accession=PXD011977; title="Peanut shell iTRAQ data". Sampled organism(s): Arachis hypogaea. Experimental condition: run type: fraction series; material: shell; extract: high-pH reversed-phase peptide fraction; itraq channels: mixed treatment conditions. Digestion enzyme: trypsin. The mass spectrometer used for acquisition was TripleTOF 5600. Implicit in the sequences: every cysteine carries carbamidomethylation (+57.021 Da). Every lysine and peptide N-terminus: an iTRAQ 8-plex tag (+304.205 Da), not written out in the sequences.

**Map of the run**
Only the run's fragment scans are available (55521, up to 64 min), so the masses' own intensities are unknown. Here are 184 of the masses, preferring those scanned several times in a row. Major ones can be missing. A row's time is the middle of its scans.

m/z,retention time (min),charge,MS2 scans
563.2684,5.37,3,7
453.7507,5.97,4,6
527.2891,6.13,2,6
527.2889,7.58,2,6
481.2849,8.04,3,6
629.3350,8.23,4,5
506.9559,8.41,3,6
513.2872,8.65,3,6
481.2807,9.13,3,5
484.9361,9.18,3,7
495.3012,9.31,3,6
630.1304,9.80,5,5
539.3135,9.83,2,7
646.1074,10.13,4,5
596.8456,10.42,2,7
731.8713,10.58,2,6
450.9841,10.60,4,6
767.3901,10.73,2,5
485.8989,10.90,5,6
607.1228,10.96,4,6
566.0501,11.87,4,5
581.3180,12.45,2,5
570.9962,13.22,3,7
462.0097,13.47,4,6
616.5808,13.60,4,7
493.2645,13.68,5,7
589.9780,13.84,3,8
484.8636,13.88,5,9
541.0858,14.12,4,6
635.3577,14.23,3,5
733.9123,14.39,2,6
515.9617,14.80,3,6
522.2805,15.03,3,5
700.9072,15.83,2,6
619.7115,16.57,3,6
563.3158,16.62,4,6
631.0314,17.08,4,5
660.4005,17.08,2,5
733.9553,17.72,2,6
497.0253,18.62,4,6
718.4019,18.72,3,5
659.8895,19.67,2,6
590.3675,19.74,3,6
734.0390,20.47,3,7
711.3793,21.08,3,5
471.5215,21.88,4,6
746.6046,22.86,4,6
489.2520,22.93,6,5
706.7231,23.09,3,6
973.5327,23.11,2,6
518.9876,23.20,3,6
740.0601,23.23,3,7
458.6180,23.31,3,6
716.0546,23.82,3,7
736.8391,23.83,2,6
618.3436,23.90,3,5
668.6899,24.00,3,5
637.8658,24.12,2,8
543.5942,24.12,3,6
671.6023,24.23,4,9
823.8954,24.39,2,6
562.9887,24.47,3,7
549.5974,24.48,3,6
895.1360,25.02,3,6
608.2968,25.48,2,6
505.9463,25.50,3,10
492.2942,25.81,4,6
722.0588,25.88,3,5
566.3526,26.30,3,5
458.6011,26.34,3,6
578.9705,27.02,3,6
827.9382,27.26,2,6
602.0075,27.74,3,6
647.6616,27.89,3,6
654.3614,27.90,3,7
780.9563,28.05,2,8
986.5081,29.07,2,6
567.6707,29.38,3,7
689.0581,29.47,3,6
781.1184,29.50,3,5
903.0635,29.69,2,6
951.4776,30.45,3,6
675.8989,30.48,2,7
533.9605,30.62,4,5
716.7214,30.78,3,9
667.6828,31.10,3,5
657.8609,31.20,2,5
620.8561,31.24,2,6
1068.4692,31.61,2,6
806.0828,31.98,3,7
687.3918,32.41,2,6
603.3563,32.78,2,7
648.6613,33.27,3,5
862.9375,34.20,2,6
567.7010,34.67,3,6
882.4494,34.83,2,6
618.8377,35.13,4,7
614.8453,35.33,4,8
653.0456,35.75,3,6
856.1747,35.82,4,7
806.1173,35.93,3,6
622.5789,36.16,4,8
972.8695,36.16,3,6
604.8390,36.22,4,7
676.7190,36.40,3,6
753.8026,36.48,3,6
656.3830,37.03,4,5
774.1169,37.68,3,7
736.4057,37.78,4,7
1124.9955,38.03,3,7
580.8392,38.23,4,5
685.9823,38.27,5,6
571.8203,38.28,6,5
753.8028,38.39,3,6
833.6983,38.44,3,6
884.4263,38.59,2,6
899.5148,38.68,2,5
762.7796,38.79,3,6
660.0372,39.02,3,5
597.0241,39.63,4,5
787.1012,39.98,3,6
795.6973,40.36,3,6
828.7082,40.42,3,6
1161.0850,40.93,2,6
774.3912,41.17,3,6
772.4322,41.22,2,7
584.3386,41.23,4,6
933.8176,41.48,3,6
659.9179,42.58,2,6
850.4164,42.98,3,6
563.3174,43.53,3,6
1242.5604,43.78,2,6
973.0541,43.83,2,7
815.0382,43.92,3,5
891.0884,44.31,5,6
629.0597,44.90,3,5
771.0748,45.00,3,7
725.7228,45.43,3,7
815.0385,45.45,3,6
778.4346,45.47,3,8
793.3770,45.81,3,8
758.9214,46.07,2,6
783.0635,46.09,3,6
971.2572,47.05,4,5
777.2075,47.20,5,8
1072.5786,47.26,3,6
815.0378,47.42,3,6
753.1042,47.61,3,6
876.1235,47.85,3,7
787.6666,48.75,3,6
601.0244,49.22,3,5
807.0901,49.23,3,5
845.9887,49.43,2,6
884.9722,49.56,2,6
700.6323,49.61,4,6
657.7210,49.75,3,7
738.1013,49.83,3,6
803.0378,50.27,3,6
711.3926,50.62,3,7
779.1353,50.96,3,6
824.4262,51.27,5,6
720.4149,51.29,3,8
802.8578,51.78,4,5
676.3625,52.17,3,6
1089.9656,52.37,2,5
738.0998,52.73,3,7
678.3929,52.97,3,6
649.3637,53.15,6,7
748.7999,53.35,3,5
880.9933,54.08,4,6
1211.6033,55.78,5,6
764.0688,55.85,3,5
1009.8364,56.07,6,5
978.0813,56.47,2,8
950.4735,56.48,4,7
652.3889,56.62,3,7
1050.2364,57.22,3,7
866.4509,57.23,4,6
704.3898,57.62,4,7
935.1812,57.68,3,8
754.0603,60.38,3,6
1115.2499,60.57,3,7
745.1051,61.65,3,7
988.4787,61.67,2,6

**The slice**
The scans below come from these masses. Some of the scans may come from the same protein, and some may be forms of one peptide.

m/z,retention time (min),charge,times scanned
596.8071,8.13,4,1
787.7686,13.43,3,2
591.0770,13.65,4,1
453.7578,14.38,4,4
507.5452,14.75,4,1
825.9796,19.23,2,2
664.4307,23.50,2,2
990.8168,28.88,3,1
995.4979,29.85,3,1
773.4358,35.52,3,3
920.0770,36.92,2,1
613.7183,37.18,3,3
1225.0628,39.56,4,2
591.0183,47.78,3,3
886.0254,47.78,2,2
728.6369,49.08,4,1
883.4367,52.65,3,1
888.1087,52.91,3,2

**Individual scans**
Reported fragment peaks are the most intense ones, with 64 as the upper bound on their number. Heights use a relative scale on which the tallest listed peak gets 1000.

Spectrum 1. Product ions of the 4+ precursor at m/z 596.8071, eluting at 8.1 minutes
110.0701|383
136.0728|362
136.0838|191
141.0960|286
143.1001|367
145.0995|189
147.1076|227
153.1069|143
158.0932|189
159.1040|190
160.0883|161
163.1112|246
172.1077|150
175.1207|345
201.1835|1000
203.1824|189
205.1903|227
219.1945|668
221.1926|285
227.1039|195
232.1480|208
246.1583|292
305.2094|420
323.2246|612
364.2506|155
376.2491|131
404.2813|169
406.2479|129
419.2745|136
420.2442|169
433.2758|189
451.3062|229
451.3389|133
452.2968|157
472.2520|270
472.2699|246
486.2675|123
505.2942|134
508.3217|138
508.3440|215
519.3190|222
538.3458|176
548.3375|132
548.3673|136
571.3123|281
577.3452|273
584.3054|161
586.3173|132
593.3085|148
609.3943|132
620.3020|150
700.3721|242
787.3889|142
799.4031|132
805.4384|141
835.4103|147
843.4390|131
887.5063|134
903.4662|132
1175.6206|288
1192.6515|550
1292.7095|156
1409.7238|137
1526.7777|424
Sequence: VDKSDEEDASEVPEAR
Posterior probability: 0.99
From: Translation initiation factor eIF2B subunit epsilon (Ahy_B06g081136, A0A444YK54)
Peaks accounted for: 175.12 (y1), 246.16 (y2), 472.25 (y4), 571.31 (y5), 700.37 (y6), 787.39 (y7), 404.28 (b1), 577.35 (b5++), 1526.78 (b8), 799.40 (b9++), 158.09 (y1-NH3)

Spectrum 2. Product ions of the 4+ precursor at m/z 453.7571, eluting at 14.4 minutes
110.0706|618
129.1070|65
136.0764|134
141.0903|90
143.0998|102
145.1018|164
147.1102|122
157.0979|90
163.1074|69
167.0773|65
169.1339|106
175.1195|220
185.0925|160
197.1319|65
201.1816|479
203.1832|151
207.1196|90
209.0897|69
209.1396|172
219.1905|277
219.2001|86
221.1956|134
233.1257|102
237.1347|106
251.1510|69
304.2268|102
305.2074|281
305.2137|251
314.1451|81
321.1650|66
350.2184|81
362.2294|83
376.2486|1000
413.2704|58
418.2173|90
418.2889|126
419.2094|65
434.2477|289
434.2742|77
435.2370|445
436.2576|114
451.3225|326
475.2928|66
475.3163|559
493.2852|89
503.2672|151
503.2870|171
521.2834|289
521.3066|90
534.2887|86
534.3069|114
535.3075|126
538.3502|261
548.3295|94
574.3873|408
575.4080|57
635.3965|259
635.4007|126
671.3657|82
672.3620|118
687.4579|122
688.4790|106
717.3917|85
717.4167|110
Sequence: ESPVEPSFPSK
Posterior probability: 0.99
From: Long chain acyl-CoA synthetase (Ahy_B09g095788, A0A444XHC5)
Peaks accounted for: 451.32 (y1), 538.35 (y2), 635.40 (y3), 434.25 (b1), 521.28 (b2), 717.42 (b4), 503.27 (b2-H2O), 493.29 (a2), 305.21 (cleaved tag)

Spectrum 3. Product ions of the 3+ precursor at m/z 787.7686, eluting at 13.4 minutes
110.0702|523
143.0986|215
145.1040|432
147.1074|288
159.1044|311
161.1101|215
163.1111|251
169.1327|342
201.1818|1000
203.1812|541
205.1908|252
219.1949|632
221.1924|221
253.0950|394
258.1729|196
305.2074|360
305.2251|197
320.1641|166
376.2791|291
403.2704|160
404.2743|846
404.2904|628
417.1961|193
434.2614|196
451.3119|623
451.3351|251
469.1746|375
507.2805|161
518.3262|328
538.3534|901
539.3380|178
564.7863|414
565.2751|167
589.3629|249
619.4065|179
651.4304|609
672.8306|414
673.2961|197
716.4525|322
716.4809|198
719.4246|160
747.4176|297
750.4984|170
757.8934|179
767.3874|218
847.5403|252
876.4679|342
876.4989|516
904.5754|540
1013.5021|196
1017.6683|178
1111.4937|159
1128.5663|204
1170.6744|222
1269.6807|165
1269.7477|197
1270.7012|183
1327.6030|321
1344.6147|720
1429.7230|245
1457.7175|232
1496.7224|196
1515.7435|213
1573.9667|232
Sequence: VNAGTEHDTDLGPVISK
Posterior probability: 0.99
From: methylmalonate-semialdehyde dehydrogenase (CoA acylating) (Ahy_B03g063331, A0A444ZX37)
Peaks accounted for: 451.31 (y1), 538.35 (y2), 651.43 (y3), 750.50 (y4), 847.54 (y5), 904.58 (y6), 1017.67 (y7), 404.27 (b1), 518.33 (b2), 589.36 (b3), 747.42 (b5), 876.47 (b6), 1128.57 (b8), 564.79 (b8++), 1344.61 (b10), 672.83 (b10++), 1457.72 (b11), 1327.60 (b10-NH3), 1496.72 (b12-H2O), 376.28 (a1), 1429.72 (a11), 253.10 (internal HD), 110.07 (imm(H))

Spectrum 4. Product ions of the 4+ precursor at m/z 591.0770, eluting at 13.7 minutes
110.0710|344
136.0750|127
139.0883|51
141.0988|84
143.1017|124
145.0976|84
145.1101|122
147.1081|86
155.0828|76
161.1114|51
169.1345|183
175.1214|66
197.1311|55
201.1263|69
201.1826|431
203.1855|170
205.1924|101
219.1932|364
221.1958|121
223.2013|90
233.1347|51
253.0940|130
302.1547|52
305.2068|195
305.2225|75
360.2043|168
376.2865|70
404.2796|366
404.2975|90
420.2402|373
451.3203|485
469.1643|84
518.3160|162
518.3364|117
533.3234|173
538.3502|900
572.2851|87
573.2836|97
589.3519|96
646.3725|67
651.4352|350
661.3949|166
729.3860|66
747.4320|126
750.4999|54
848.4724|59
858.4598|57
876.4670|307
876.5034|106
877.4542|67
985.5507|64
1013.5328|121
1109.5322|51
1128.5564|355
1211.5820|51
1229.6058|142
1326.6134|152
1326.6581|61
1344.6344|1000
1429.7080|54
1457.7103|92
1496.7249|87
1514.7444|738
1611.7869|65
The same neutral mass as scan 3, in a different charge state and at about the same time. Shared peaks include scan 3's b6, b8, b10, b11, y1, y2, y3 and y4.
Sequence: VNAGTEHDTDLGPVISK
Posterior probability: 0.99
From: methylmalonate-semialdehyde dehydrogenase (CoA acylating) (Ahy_B03g063331, A0A444ZX37)
Peaks accounted for: 451.32 (y1), 538.35 (y2), 651.44 (y3), 750.50 (y4), 858.46 (y13++), 404.28 (b1), 518.32 (b2), 589.35 (b3), 646.37 (b4), 747.43 (b5), 876.47 (b6), 1013.53 (b7), 1128.56 (b8), 1229.61 (b9), 1344.63 (b10), 1457.71 (b11), 1514.74 (b12), 1611.79 (b13), 1211.58 (b9-H2O), 1326.61 (b10-H2O), 1496.72 (b12-H2O), 376.29 (a1), 848.47 (a6), 155.08 (internal GP), 253.09 (internal HD), 469.16 (internal HDTD), 110.07 (imm(H))

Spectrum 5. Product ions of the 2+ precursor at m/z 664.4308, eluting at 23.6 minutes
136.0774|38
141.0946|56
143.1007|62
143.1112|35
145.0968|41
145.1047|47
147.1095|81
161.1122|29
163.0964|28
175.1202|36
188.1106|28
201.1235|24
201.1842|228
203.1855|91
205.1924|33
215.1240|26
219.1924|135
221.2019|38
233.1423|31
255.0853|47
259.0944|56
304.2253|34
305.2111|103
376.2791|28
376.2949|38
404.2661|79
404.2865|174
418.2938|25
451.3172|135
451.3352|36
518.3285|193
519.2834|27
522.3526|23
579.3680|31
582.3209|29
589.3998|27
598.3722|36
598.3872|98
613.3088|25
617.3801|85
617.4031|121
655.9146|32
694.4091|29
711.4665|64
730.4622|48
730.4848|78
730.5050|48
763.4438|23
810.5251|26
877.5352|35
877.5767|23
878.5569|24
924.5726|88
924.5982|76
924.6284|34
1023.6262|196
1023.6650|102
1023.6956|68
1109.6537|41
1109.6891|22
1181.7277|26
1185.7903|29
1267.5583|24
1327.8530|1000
Sequence: GRVIGRLPR
Posterior probability: 0.35
From: Retrotransposon gag domain-containing protein (DS421_19g657810, A0A6B9VCS2), if the peptide is right
Peaks accounted for: 175.12 (y1), 598.37 (y5), 711.47 (y6), 810.53 (y7), 518.33 (b2), 617.40 (b3), 730.48 (b4), 589.40 (a3), 655.91 (prec-NH3++), 1327.85 (prec), 305.21 (cleaved tag)

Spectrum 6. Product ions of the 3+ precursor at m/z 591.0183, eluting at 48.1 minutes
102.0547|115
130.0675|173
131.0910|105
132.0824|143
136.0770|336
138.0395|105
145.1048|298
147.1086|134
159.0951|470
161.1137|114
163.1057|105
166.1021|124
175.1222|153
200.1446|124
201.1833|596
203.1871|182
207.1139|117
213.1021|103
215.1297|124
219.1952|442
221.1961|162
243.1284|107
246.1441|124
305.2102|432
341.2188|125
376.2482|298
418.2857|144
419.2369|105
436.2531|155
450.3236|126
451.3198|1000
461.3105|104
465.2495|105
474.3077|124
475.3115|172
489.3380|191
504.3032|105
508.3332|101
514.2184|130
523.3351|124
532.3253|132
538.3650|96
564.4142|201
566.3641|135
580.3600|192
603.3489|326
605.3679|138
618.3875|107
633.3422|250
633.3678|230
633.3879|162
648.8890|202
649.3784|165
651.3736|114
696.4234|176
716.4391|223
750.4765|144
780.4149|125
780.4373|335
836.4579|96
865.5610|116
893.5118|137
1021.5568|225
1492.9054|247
Sequence: AQEFIQWLK
Posterior probability: 0.99
From: Translation initiation factor eIF2B subunit epsilon (Ahy_B06g081136, A0A444YK54)
Peaks accounted for: 451.32 (y1), 750.48 (y3), 376.25 (b1), 504.30 (b2), 633.34 (b3), 780.41 (b4), 893.51 (b5), 1021.56 (b6), 102.05 (imm(E)), 305.21 (cleaved tag)

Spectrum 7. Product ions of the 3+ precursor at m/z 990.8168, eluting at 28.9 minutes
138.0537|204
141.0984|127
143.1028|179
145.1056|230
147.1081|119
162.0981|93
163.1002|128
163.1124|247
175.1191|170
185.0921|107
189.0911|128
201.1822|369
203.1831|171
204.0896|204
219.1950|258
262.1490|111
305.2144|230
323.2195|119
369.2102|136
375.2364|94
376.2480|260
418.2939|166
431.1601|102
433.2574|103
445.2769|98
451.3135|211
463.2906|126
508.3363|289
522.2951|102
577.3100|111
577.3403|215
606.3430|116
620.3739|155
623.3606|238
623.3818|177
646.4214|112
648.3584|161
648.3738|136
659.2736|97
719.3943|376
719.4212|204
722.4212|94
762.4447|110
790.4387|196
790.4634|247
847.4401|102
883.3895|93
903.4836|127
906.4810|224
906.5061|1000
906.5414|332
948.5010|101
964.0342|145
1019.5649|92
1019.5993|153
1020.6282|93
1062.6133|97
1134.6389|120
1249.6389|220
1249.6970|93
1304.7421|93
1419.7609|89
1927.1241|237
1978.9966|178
Sequence: ASNAAAGTGSQGEDAEDDLPSVTFISR
Posterior probability: 0.99
From: a variant or close relative of U5 small nuclear ribonucleoprotein TSSC4 (Ahy_B06g084490, A0A444YS29)
Peaks accounted for: 175.12 (y1), 262.15 (y2), 375.24 (y3), 522.30 (y4), 623.36 (y5), 722.42 (y6), 906.51 (y8), 1019.60 (y9), 1249.64 (y11), 376.25 (b1), 463.29 (b2), 648.36 (b4), 719.39 (b5), 790.44 (b6), 948.50 (b8), 445.28 (b2-H2O), 762.44 (a6), 305.21 (cleaved tag)

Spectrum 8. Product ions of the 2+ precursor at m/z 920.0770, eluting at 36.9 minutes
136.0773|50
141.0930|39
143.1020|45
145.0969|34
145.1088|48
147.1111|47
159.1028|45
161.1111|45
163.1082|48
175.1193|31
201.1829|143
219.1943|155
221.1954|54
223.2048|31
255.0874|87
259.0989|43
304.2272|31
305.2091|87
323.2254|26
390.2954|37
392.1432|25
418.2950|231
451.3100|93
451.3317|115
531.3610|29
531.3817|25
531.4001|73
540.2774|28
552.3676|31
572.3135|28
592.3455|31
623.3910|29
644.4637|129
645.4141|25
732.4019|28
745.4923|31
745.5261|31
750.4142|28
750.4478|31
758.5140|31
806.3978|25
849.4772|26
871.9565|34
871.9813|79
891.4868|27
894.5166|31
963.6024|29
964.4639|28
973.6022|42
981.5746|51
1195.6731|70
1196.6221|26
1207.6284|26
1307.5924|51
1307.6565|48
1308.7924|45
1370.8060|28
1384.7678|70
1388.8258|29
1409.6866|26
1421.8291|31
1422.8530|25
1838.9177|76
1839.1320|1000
Sequence: LLLTIDNSTLK
Posterior probability: 0.95
From: CRAL-TRIO domain-containing protein (Ahy_B03g067310, A0A445A6E5)
Peaks accounted for: 451.31 (y1), 1195.67 (y8), 1308.79 (y9), 1421.83 (y10), 418.30 (b1), 531.38 (b2), 644.46 (b3), 745.53 (b4), 1388.83 (b10), 1370.81 (b10-H2O), 390.30 (a1), 1839.13 (prec), 305.21 (cleaved tag)

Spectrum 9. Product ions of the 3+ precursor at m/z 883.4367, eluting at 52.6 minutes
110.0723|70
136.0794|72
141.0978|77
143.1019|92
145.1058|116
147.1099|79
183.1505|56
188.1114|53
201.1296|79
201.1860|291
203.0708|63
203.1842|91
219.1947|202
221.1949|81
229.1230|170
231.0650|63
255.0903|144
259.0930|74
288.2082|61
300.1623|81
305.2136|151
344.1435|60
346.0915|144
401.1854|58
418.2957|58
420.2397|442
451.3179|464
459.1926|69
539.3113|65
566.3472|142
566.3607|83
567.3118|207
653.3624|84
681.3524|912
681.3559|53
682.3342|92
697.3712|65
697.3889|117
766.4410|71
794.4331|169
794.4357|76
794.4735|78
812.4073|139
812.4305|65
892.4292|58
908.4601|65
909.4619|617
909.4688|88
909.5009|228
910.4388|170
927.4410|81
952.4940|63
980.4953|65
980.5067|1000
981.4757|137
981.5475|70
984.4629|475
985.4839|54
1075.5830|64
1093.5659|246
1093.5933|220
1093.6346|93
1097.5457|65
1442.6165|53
Sequence: DFNIDALLDDDLGDDMDK
Posterior probability: 0.99
From: CRAL-TRIO domain-containing protein (Ahy_B03g067310, A0A445A6E5)
Peaks accounted for: 451.32 (y1), 566.35 (y2), 697.39 (y3), 812.41 (y4), 927.44 (y5), 984.46 (y6), 1097.55 (y7), 1442.62 (y10), 420.24 (b1), 567.31 (b2), 681.35 (b3), 794.44 (b4), 909.46 (b5), 980.50 (b6), 1093.59 (b7), 892.43 (b5-NH3), 1075.58 (b7-H2O), 539.31 (a2), 653.36 (a3), 766.44 (a4), 344.14 (internal LDD), 346.09 (internal DDD), 305.21 (cleaved tag)

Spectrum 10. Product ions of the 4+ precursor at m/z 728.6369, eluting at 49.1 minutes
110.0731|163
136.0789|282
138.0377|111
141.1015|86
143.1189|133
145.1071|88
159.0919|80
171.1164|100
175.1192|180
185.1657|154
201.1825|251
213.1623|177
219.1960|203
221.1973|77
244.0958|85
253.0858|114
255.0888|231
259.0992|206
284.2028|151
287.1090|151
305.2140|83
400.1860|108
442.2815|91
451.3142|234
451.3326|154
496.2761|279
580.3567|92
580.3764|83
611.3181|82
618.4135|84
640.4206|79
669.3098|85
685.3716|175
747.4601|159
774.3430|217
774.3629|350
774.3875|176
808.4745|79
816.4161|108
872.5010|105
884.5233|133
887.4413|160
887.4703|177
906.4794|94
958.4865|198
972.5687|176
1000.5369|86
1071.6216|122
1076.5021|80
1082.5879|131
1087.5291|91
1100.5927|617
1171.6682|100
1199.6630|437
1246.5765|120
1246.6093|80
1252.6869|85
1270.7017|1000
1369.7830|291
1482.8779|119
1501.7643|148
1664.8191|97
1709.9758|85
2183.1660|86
Sequence: LTAWFHTPENYFVQEYEK via the M+1 peak
Posterior probability: 0.35
From: Tubulin--tyrosine ligase-like protein 12 SET-like domain-containing protein (Ahy_A03g013834, A0A445DWA4), if the peptide is right
Peaks accounted for: 451.31 (y1), 580.36 (y2), 1000.54 (y5), 774.39 (y15+++), 1501.76 (b10), 1664.82 (b11), 685.37 (b9-H2O++), 110.07 (imm(H)), 159.09 (imm(W))

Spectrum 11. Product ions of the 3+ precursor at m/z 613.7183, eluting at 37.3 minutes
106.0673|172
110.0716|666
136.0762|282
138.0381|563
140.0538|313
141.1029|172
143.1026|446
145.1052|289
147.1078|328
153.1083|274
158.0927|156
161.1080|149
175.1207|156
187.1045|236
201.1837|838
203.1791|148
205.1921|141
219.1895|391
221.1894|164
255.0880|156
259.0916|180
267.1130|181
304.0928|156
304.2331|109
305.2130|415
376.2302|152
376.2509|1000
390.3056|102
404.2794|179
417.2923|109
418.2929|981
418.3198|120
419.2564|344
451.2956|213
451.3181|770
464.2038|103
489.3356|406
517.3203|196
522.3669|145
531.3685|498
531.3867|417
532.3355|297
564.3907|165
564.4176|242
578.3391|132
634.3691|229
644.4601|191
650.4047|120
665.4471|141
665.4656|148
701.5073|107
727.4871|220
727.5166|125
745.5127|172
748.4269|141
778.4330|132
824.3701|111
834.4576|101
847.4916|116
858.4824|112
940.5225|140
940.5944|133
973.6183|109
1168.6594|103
The same neutral mass as scan 8, in a different charge state and at about the same time. The peaks in common include that scan's b1, b2, b3, b4 and y1.
Sequence: LLLTIDNSTLK
Posterior probability: 0.99
From: CRAL-TRIO domain-containing protein (Ahy_B03g067310, A0A445A6E5)
Peaks accounted for: 451.32 (y1), 665.45 (y3), 418.29 (b1), 531.39 (b2), 644.46 (b3), 745.51 (b4), 973.62 (b6), 390.31 (a1), 305.21 (cleaved tag)

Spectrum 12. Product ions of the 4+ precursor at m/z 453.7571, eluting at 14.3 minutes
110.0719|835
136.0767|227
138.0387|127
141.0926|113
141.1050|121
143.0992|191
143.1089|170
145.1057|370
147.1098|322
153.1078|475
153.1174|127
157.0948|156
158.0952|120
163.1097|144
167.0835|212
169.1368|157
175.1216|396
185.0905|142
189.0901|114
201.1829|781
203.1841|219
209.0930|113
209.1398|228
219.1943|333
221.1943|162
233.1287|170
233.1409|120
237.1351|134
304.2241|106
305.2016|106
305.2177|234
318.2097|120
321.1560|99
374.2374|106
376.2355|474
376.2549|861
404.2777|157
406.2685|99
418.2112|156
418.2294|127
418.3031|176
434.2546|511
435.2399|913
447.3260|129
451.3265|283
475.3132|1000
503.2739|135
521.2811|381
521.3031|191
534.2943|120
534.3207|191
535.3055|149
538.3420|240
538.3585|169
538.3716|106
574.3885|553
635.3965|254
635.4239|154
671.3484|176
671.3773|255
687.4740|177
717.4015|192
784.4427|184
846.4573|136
The same precursor as scan 2 and at about the same time. Shared peaks include that scan's b1, b2, b4, y1, y2 and y3.
Sequence: ESPVEPSFPSK
Posterior probability: 0.90
From: Long chain acyl-CoA synthetase (Ahy_B09g095788, A0A444XHC5)
Peaks accounted for: 451.33 (y1), 538.34 (y2), 635.40 (y3), 318.21 (y3++), 434.25 (b1), 521.28 (b2), 717.40 (b4), 846.46 (b5), 503.27 (b2-H2O)

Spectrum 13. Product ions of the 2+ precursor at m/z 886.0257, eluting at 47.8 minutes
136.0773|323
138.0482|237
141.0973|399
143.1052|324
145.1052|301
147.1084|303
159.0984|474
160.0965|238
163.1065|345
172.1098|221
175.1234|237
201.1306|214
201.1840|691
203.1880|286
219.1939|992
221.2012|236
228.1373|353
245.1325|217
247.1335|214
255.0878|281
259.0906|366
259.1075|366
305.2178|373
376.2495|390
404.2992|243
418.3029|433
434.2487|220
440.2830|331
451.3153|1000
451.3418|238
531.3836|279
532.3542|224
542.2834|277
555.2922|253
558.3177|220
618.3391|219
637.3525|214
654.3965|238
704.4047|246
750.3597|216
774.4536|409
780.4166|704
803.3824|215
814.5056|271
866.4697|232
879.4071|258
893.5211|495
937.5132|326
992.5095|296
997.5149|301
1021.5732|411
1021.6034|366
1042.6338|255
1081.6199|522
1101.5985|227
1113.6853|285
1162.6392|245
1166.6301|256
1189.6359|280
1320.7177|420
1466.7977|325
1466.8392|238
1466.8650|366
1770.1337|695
Same neutral mass as scan 6, in a different charge state and at about the same time. Shared peaks include that scan's b1, b4, b5, b6 and y1.
Sequence: AQEFIQWLK
Posterior probability: 0.95
From: Translation initiation factor eIF2B subunit epsilon (Ahy_B06g081136, A0A444YK54)
Peaks accounted for: 451.32 (y1), 376.25 (b1), 780.42 (b4), 893.52 (b5), 1021.57 (b6), 1320.72 (b8), 1189.64 (b7-H2O)

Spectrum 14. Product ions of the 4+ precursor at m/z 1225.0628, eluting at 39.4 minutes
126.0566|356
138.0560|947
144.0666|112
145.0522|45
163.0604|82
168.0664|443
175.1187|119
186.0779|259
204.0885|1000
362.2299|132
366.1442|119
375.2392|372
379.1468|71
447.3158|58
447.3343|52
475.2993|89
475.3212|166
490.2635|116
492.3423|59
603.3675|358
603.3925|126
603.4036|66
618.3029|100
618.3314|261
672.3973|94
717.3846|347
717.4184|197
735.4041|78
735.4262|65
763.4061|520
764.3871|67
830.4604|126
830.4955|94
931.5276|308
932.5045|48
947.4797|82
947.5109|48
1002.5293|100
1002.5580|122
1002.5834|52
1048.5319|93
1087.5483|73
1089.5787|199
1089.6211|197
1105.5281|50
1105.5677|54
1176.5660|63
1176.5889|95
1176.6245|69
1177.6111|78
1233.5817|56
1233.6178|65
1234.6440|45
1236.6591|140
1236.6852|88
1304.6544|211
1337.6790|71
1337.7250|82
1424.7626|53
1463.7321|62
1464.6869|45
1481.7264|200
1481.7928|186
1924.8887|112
Sequence: no reliable match

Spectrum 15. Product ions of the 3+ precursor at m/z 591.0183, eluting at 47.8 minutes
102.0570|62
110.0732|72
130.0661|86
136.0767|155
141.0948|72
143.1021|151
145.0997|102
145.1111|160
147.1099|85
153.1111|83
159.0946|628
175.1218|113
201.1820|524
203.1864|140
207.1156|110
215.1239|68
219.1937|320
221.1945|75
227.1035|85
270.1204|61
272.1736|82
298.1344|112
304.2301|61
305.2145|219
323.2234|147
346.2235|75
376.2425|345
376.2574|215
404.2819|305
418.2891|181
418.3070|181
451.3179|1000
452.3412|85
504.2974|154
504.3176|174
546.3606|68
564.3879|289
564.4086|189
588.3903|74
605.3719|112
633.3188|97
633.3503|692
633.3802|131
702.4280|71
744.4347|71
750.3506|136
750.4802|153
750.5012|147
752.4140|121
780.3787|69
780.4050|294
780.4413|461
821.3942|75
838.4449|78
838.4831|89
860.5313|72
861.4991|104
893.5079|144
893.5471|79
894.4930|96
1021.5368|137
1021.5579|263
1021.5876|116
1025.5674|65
The same precursor as scan 6 and at about the same time. Shared peaks include scan 6's b1, b3, b4, b5, b6, y1 and y3.
Sequence: AQEFIQWLK
Posterior probability: 0.99
From: Translation initiation factor eIF2B subunit epsilon (Ahy_B06g081136, A0A444YK54)
Peaks accounted for: 451.32 (y1), 564.41 (y2), 750.48 (y3), 376.24 (b1), 504.32 (b2), 633.35 (b3), 780.41 (b4), 893.51 (b5), 1021.56 (b6), 860.53 (y4-H2O), 861.50 (y4-NH3), 159.09 (imm(W)), 305.21 (cleaved tag)

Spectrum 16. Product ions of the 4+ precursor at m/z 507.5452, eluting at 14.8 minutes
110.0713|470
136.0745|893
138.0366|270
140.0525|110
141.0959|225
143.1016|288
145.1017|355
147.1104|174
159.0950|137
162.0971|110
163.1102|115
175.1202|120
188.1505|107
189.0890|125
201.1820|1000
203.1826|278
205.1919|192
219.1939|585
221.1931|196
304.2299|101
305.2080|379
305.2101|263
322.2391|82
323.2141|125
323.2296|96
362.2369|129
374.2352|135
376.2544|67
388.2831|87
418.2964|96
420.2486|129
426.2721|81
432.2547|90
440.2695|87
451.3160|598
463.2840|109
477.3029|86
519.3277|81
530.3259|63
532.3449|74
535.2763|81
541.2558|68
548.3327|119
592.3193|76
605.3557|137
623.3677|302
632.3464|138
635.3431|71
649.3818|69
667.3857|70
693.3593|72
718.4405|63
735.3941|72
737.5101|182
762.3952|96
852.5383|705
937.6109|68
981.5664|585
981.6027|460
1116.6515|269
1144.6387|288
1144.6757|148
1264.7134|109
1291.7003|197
Sequence: KDEYFLDGK
Posterior probability: 0.90
From: SMC hinge domain-containing protein (Ahy_A07g031603, A0A445C4G7)
Peaks accounted for: 451.32 (y1), 623.37 (y3), 737.51 (b1), 852.54 (b2), 981.57 (b3), 1144.64 (b4), 1291.70 (b5), 605.36 (y3-H2O), 718.44 (y4-H2O), 1116.65 (a4), 136.07 (imm(Y)), 305.21 (cleaved tag)

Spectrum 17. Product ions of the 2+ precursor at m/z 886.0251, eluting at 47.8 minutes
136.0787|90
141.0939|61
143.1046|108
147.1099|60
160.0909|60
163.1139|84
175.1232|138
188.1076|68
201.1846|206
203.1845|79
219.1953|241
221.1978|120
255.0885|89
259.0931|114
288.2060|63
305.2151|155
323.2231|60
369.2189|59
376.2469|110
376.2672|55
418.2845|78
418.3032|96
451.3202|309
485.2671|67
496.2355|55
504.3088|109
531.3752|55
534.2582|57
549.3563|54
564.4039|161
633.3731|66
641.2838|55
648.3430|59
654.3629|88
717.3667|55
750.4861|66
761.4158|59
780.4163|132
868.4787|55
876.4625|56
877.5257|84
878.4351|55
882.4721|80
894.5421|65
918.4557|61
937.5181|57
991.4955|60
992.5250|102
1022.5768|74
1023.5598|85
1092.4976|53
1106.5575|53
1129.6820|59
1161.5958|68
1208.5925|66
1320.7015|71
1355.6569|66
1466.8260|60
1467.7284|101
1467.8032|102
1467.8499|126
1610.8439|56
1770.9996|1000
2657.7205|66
Same precursor as scan 13 and at about the same time. The peaks in common include that scan's b1, b4, b8 and y1.
Sequence: AQEFIQWLK
Posterior probability: 0.99
From: Translation initiation factor eIF2B subunit epsilon (Ahy_B06g081136, A0A444YK54)
Peaks accounted for: 451.32 (y1), 564.40 (y2), 750.49 (y3), 376.25 (b1), 504.31 (b2), 780.42 (b4), 1320.70 (b8), 876.46 (b5-NH3), 877.53 (prec-NH3++), 305.22 (cleaved tag)

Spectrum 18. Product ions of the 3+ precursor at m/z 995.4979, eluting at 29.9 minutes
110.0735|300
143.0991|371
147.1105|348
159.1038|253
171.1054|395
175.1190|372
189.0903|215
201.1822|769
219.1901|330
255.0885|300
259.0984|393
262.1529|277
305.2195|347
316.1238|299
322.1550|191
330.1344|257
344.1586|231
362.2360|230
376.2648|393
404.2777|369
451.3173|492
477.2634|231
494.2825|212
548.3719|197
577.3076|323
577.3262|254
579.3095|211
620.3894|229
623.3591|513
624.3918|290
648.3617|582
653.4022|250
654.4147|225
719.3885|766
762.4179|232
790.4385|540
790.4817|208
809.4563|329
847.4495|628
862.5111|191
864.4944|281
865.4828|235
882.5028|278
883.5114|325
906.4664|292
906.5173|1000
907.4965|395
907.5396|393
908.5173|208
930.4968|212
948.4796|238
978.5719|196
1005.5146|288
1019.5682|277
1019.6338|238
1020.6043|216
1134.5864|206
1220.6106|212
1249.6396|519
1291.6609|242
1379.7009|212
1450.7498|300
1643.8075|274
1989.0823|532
Sequence: ASNAAAGTGSQAEDAEDDLPSVTFISR
Posterior probability: 0.90
From: U5 small nuclear ribonucleoprotein TSSC4 (Ahy_B06g084490, A0A444YS29)
Peaks accounted for: 175.12 (y1), 262.15 (y2), 623.36 (y5), 809.46 (y7), 906.52 (y8), 1019.57 (y9), 1249.64 (y11), 577.33 (b3), 648.36 (b4), 719.39 (b5), 790.44 (b6), 847.45 (b7), 1005.51 (b9), 1220.61 (b11), 1291.66 (b12), 930.50 (b8-H2O), 344.16 (internal SNAA)

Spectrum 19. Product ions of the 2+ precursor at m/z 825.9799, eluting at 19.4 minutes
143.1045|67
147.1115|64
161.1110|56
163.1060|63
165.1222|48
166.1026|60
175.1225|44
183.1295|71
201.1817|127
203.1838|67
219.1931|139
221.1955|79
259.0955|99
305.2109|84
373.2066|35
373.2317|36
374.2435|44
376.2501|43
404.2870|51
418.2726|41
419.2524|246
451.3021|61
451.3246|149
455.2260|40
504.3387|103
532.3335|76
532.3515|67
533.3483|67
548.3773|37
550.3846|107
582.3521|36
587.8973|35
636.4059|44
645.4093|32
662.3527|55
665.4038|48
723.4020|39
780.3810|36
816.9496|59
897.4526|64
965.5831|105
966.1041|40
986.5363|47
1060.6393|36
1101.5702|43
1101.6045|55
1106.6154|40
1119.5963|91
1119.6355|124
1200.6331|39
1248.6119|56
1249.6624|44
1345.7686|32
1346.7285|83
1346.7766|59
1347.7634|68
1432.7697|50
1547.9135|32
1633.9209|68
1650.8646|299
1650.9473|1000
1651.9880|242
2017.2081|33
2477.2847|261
Sequence: NLPELDDVK
Posterior probability: 0.99
From: Legume lectin domain-containing protein (Ahy_B04g071576, A0A444ZL24)
Peaks accounted for: 451.32 (y1), 550.38 (y2), 665.40 (y3), 1119.64 (y7), 419.25 (b1), 532.33 (b2), 986.54 (b6), 1101.57 (b7), 1200.63 (b8), 533.35 (y2-NH3), 1101.60 (y7-H2O), 504.34 (a2), 1650.95 (prec), 305.21 (cleaved tag)

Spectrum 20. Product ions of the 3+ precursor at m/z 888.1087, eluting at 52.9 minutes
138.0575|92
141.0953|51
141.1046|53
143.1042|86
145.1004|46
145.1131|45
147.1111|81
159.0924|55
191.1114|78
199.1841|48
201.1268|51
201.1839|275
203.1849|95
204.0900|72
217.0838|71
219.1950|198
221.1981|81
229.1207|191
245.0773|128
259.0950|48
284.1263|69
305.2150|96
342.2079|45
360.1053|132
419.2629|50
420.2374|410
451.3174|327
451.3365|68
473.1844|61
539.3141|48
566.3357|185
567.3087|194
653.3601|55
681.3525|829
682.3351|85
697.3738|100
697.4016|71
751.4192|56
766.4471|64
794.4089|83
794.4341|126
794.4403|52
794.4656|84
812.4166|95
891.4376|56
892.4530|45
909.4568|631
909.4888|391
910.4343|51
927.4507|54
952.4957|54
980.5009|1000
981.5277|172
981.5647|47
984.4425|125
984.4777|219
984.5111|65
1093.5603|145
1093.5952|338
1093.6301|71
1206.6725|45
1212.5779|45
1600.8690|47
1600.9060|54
Sequence: DFNIDALLDEDLGDDMDK
Posterior probability: 0.99
From: a variant or close relative of CRAL-TRIO domain-containing protein (Ahy_B03g067310, A0A445A6E5)
Peaks accounted for: 451.32 (y1), 566.34 (y2), 697.37 (y3), 812.42 (y4), 927.45 (y5), 984.48 (y6), 1212.58 (y8), 420.24 (b1), 567.31 (b2), 681.35 (b3), 794.43 (b4), 909.46 (b5), 980.50 (b6), 1093.60 (b7), 1206.67 (b8), 794.41 (y4-H2O), 891.44 (b5-H2O), 892.45 (b5-NH3), 539.31 (a2), 653.36 (a3), 766.45 (a4), 217.08 (internal DE-CO), 229.12 (internal ID), 245.08 (internal DE), 360.11 (internal DED), 305.22 (cleaved tag)

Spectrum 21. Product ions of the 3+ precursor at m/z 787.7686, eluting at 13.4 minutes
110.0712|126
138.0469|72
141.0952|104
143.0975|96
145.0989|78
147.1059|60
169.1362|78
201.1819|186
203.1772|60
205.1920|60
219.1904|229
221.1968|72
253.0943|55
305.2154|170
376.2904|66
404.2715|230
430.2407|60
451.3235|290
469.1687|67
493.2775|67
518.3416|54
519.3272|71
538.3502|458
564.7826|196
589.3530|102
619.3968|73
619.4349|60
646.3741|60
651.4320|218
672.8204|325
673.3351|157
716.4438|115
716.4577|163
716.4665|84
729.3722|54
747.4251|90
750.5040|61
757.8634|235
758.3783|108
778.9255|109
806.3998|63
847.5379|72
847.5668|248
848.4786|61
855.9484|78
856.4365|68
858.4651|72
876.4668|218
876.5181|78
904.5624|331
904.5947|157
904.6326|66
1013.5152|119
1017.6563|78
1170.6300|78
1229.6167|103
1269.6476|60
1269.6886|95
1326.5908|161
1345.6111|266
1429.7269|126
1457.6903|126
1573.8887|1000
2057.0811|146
The same precursor as scan 3 and at about the same time. The peaks in common include scan 3's b10++, b11, y1, y2, y3, y4, y6 and y7.
Sequence: VNAGTEHDTDLGPVISK
Posterior probability: 0.99
From: methylmalonate-semialdehyde dehydrogenase (CoA acylating) (Ahy_B03g063331, A0A444ZX37)
Peaks accounted for: 451.32 (y1), 538.35 (y2), 651.43 (y3), 750.50 (y4), 847.57 (y5), 904.56 (y6), 1017.66 (y7), 858.47 (y13++), 589.35 (b3), 646.37 (b4), 747.43 (b5), 876.47 (b6), 1013.52 (b7), 564.78 (b8++), 1229.62 (b9), 672.82 (b10++), 1457.69 (b11), 729.37 (b11++), 757.86 (b12++), 806.40 (b13++), 855.95 (b14++), 376.29 (a1), 848.48 (a6), 1429.73 (a11), 253.09 (internal HD), 469.17 (internal HDTD), 110.07 (imm(H))

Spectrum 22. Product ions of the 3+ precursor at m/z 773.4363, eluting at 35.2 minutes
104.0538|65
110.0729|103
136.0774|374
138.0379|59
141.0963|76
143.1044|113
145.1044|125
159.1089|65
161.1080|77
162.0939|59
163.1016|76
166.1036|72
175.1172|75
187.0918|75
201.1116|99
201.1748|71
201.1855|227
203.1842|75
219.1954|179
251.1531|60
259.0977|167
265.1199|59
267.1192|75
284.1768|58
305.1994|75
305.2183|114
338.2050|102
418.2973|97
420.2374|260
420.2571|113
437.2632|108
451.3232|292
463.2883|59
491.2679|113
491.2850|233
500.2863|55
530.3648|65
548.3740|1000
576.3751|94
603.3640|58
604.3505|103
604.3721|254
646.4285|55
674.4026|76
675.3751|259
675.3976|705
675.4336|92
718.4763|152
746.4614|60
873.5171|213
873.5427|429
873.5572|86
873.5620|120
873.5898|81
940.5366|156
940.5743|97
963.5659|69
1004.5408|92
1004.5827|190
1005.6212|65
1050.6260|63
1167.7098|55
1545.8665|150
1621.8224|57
Sequence: DAIAVVMYTSGSTGLPK
Posterior probability: 0.99
From: Long chain acyl-CoA synthetase (Ahy_B09g095788, A0A444XHC5)
Peaks accounted for: 451.32 (y1), 548.37 (y2), 718.48 (y4), 963.57 (y7), 1050.63 (y8), 420.24 (b1), 491.29 (b2), 604.35 (b3), 675.40 (b4), 873.54 (b6), 1004.58 (b7), 530.36 (y2-H2O), 463.29 (a2), 576.38 (a3), 265.12 (internal YT), 104.05 (imm(M)), 136.08 (imm(Y))

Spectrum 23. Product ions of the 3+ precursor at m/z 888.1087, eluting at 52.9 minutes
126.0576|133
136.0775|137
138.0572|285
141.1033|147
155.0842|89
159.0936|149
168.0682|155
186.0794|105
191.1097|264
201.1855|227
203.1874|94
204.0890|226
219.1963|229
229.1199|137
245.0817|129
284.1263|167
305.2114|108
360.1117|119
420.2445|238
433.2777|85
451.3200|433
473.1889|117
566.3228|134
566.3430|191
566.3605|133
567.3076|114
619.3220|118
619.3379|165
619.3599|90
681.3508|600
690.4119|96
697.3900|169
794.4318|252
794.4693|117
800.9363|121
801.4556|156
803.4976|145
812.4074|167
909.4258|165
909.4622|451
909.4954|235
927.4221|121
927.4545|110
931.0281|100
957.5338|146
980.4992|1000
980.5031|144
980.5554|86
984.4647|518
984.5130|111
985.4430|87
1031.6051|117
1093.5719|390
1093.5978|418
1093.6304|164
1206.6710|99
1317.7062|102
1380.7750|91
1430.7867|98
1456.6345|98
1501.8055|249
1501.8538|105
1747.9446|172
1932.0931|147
Same precursor as scan 20 and at about the same time. Recurring here: that scan's b7, b8, y1, y2, y3, y4, y5 and y6.
Sequence: DFNIDALLDEDLGDDMDK
Posterior probability: 0.99
From: a variant or close relative of CRAL-TRIO domain-containing protein (Ahy_B03g067310, A0A445A6E5)
Peaks accounted for: 451.32 (y1), 566.34 (y2), 697.39 (y3), 812.41 (y4), 927.45 (y5), 984.46 (y6), 1456.63 (y10), 420.24 (b1), 567.31 (b2), 681.35 (b3), 794.43 (b4), 909.46 (b5), 980.50 (b6), 1093.57 (b7), 1206.67 (b8), 909.43 (y5-H2O), 229.12 (internal ID), 473.19 (internal LDED), 305.21 (cleaved tag)

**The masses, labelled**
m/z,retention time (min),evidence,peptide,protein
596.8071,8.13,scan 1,VDKSDEEDASEVPEAR,Translation initiation factor eIF2B subunit epsilon (A0A444YK54)
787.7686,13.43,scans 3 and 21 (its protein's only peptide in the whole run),VNAGTEHDTDLGPVISK,methylmalonate-semialdehyde dehydrogenase (CoA acylating) (A0A444ZX37) (rests on one peptide)
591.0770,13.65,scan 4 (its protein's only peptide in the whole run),VNAGTEHDTDLGPVISK,methylmalonate-semialdehyde dehydrogenase (CoA acylating) (A0A444ZX37) (rests on one peptide)
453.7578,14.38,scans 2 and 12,ESPVEPSFPSK,Long chain acyl-CoA synthetase (A0A444XHC5)
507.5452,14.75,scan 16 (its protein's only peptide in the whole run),KDEYFLDGK,SMC hinge domain-containing protein (A0A445C4G7) (rests on one peptide)
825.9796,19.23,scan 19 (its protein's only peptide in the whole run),NLPELDDVK,Legume lectin domain-containing protein (A0A444ZL24) (rests on one peptide)
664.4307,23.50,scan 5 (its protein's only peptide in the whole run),GRVIGRLPR (only a guess),"Retrotransposon gag domain-containing protein (A0A6B9VCS2), if the peptide is right (rests on one peptide)"
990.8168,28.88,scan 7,ASNAAAGTGSQGEDAEDDLPSVTFISR,a variant or close relative of U5 small nuclear ribonucleoprotein TSSC4 (A0A444YS29)
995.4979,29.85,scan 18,ASNAAAGTGSQAEDAEDDLPSVTFISR,U5 small nuclear ribonucleoprotein TSSC4 (A0A444YS29)
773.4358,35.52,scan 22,DAIAVVMYTSGSTGLPK,Long chain acyl-CoA synthetase (A0A444XHC5)
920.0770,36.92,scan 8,LLLTIDNSTLK,CRAL-TRIO domain-containing protein (A0A445A6E5)
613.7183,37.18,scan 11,LLLTIDNSTLK,CRAL-TRIO domain-containing protein (A0A445A6E5)
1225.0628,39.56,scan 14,not assigned,-
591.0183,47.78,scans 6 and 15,AQEFIQWLK,Translation initiation factor eIF2B subunit epsilon (A0A444YK54)
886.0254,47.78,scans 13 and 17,AQEFIQWLK,Translation initiation factor eIF2B subunit epsilon (A0A444YK54)
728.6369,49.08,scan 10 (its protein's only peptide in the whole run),LTAWFHTPENYFVQEYEK via the M+1 peak (only a guess),"Tubulin--tyrosine ligase-like protein 12 SET-like domain-containing protein (A0A445DWA4), if the peptide is right (rests on one peptide)"
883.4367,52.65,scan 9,DFNIDALLDDDLGDDMDK,CRAL-TRIO domain-containing protein (A0A445A6E5)
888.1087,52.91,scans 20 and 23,DFNIDALLDEDLGDDMDK,a variant or close relative of CRAL-TRIO domain-containing protein (A0A445A6E5)

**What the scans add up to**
- Scans 1, 6, 13, 15 and 17: 2 peptides of Translation initiation factor eIF2B subunit epsilon (Ahy_B06g081136, A0A444YK54). These scans cover residues 475-490 and 722-730 of its 737 residues.
- Scans 2, 12 and 22: 2 peptides of Long chain acyl-CoA synthetase (Ahy_B09g095788, A0A444XHC5). These scans cover residues 267-294 of its 724 residues.
- Scans 7 and 18: 2 peptides of U5 small nuclear ribonucleoprotein TSSC4 (Ahy_B06g084490, A0A444YS29) or of its close relatives.
- Scans 8, 9, 11, 20 and 23: 3 peptides of CRAL-TRIO domain-containing protein (Ahy_B03g067310, A0A445A6E5) or of its close relatives.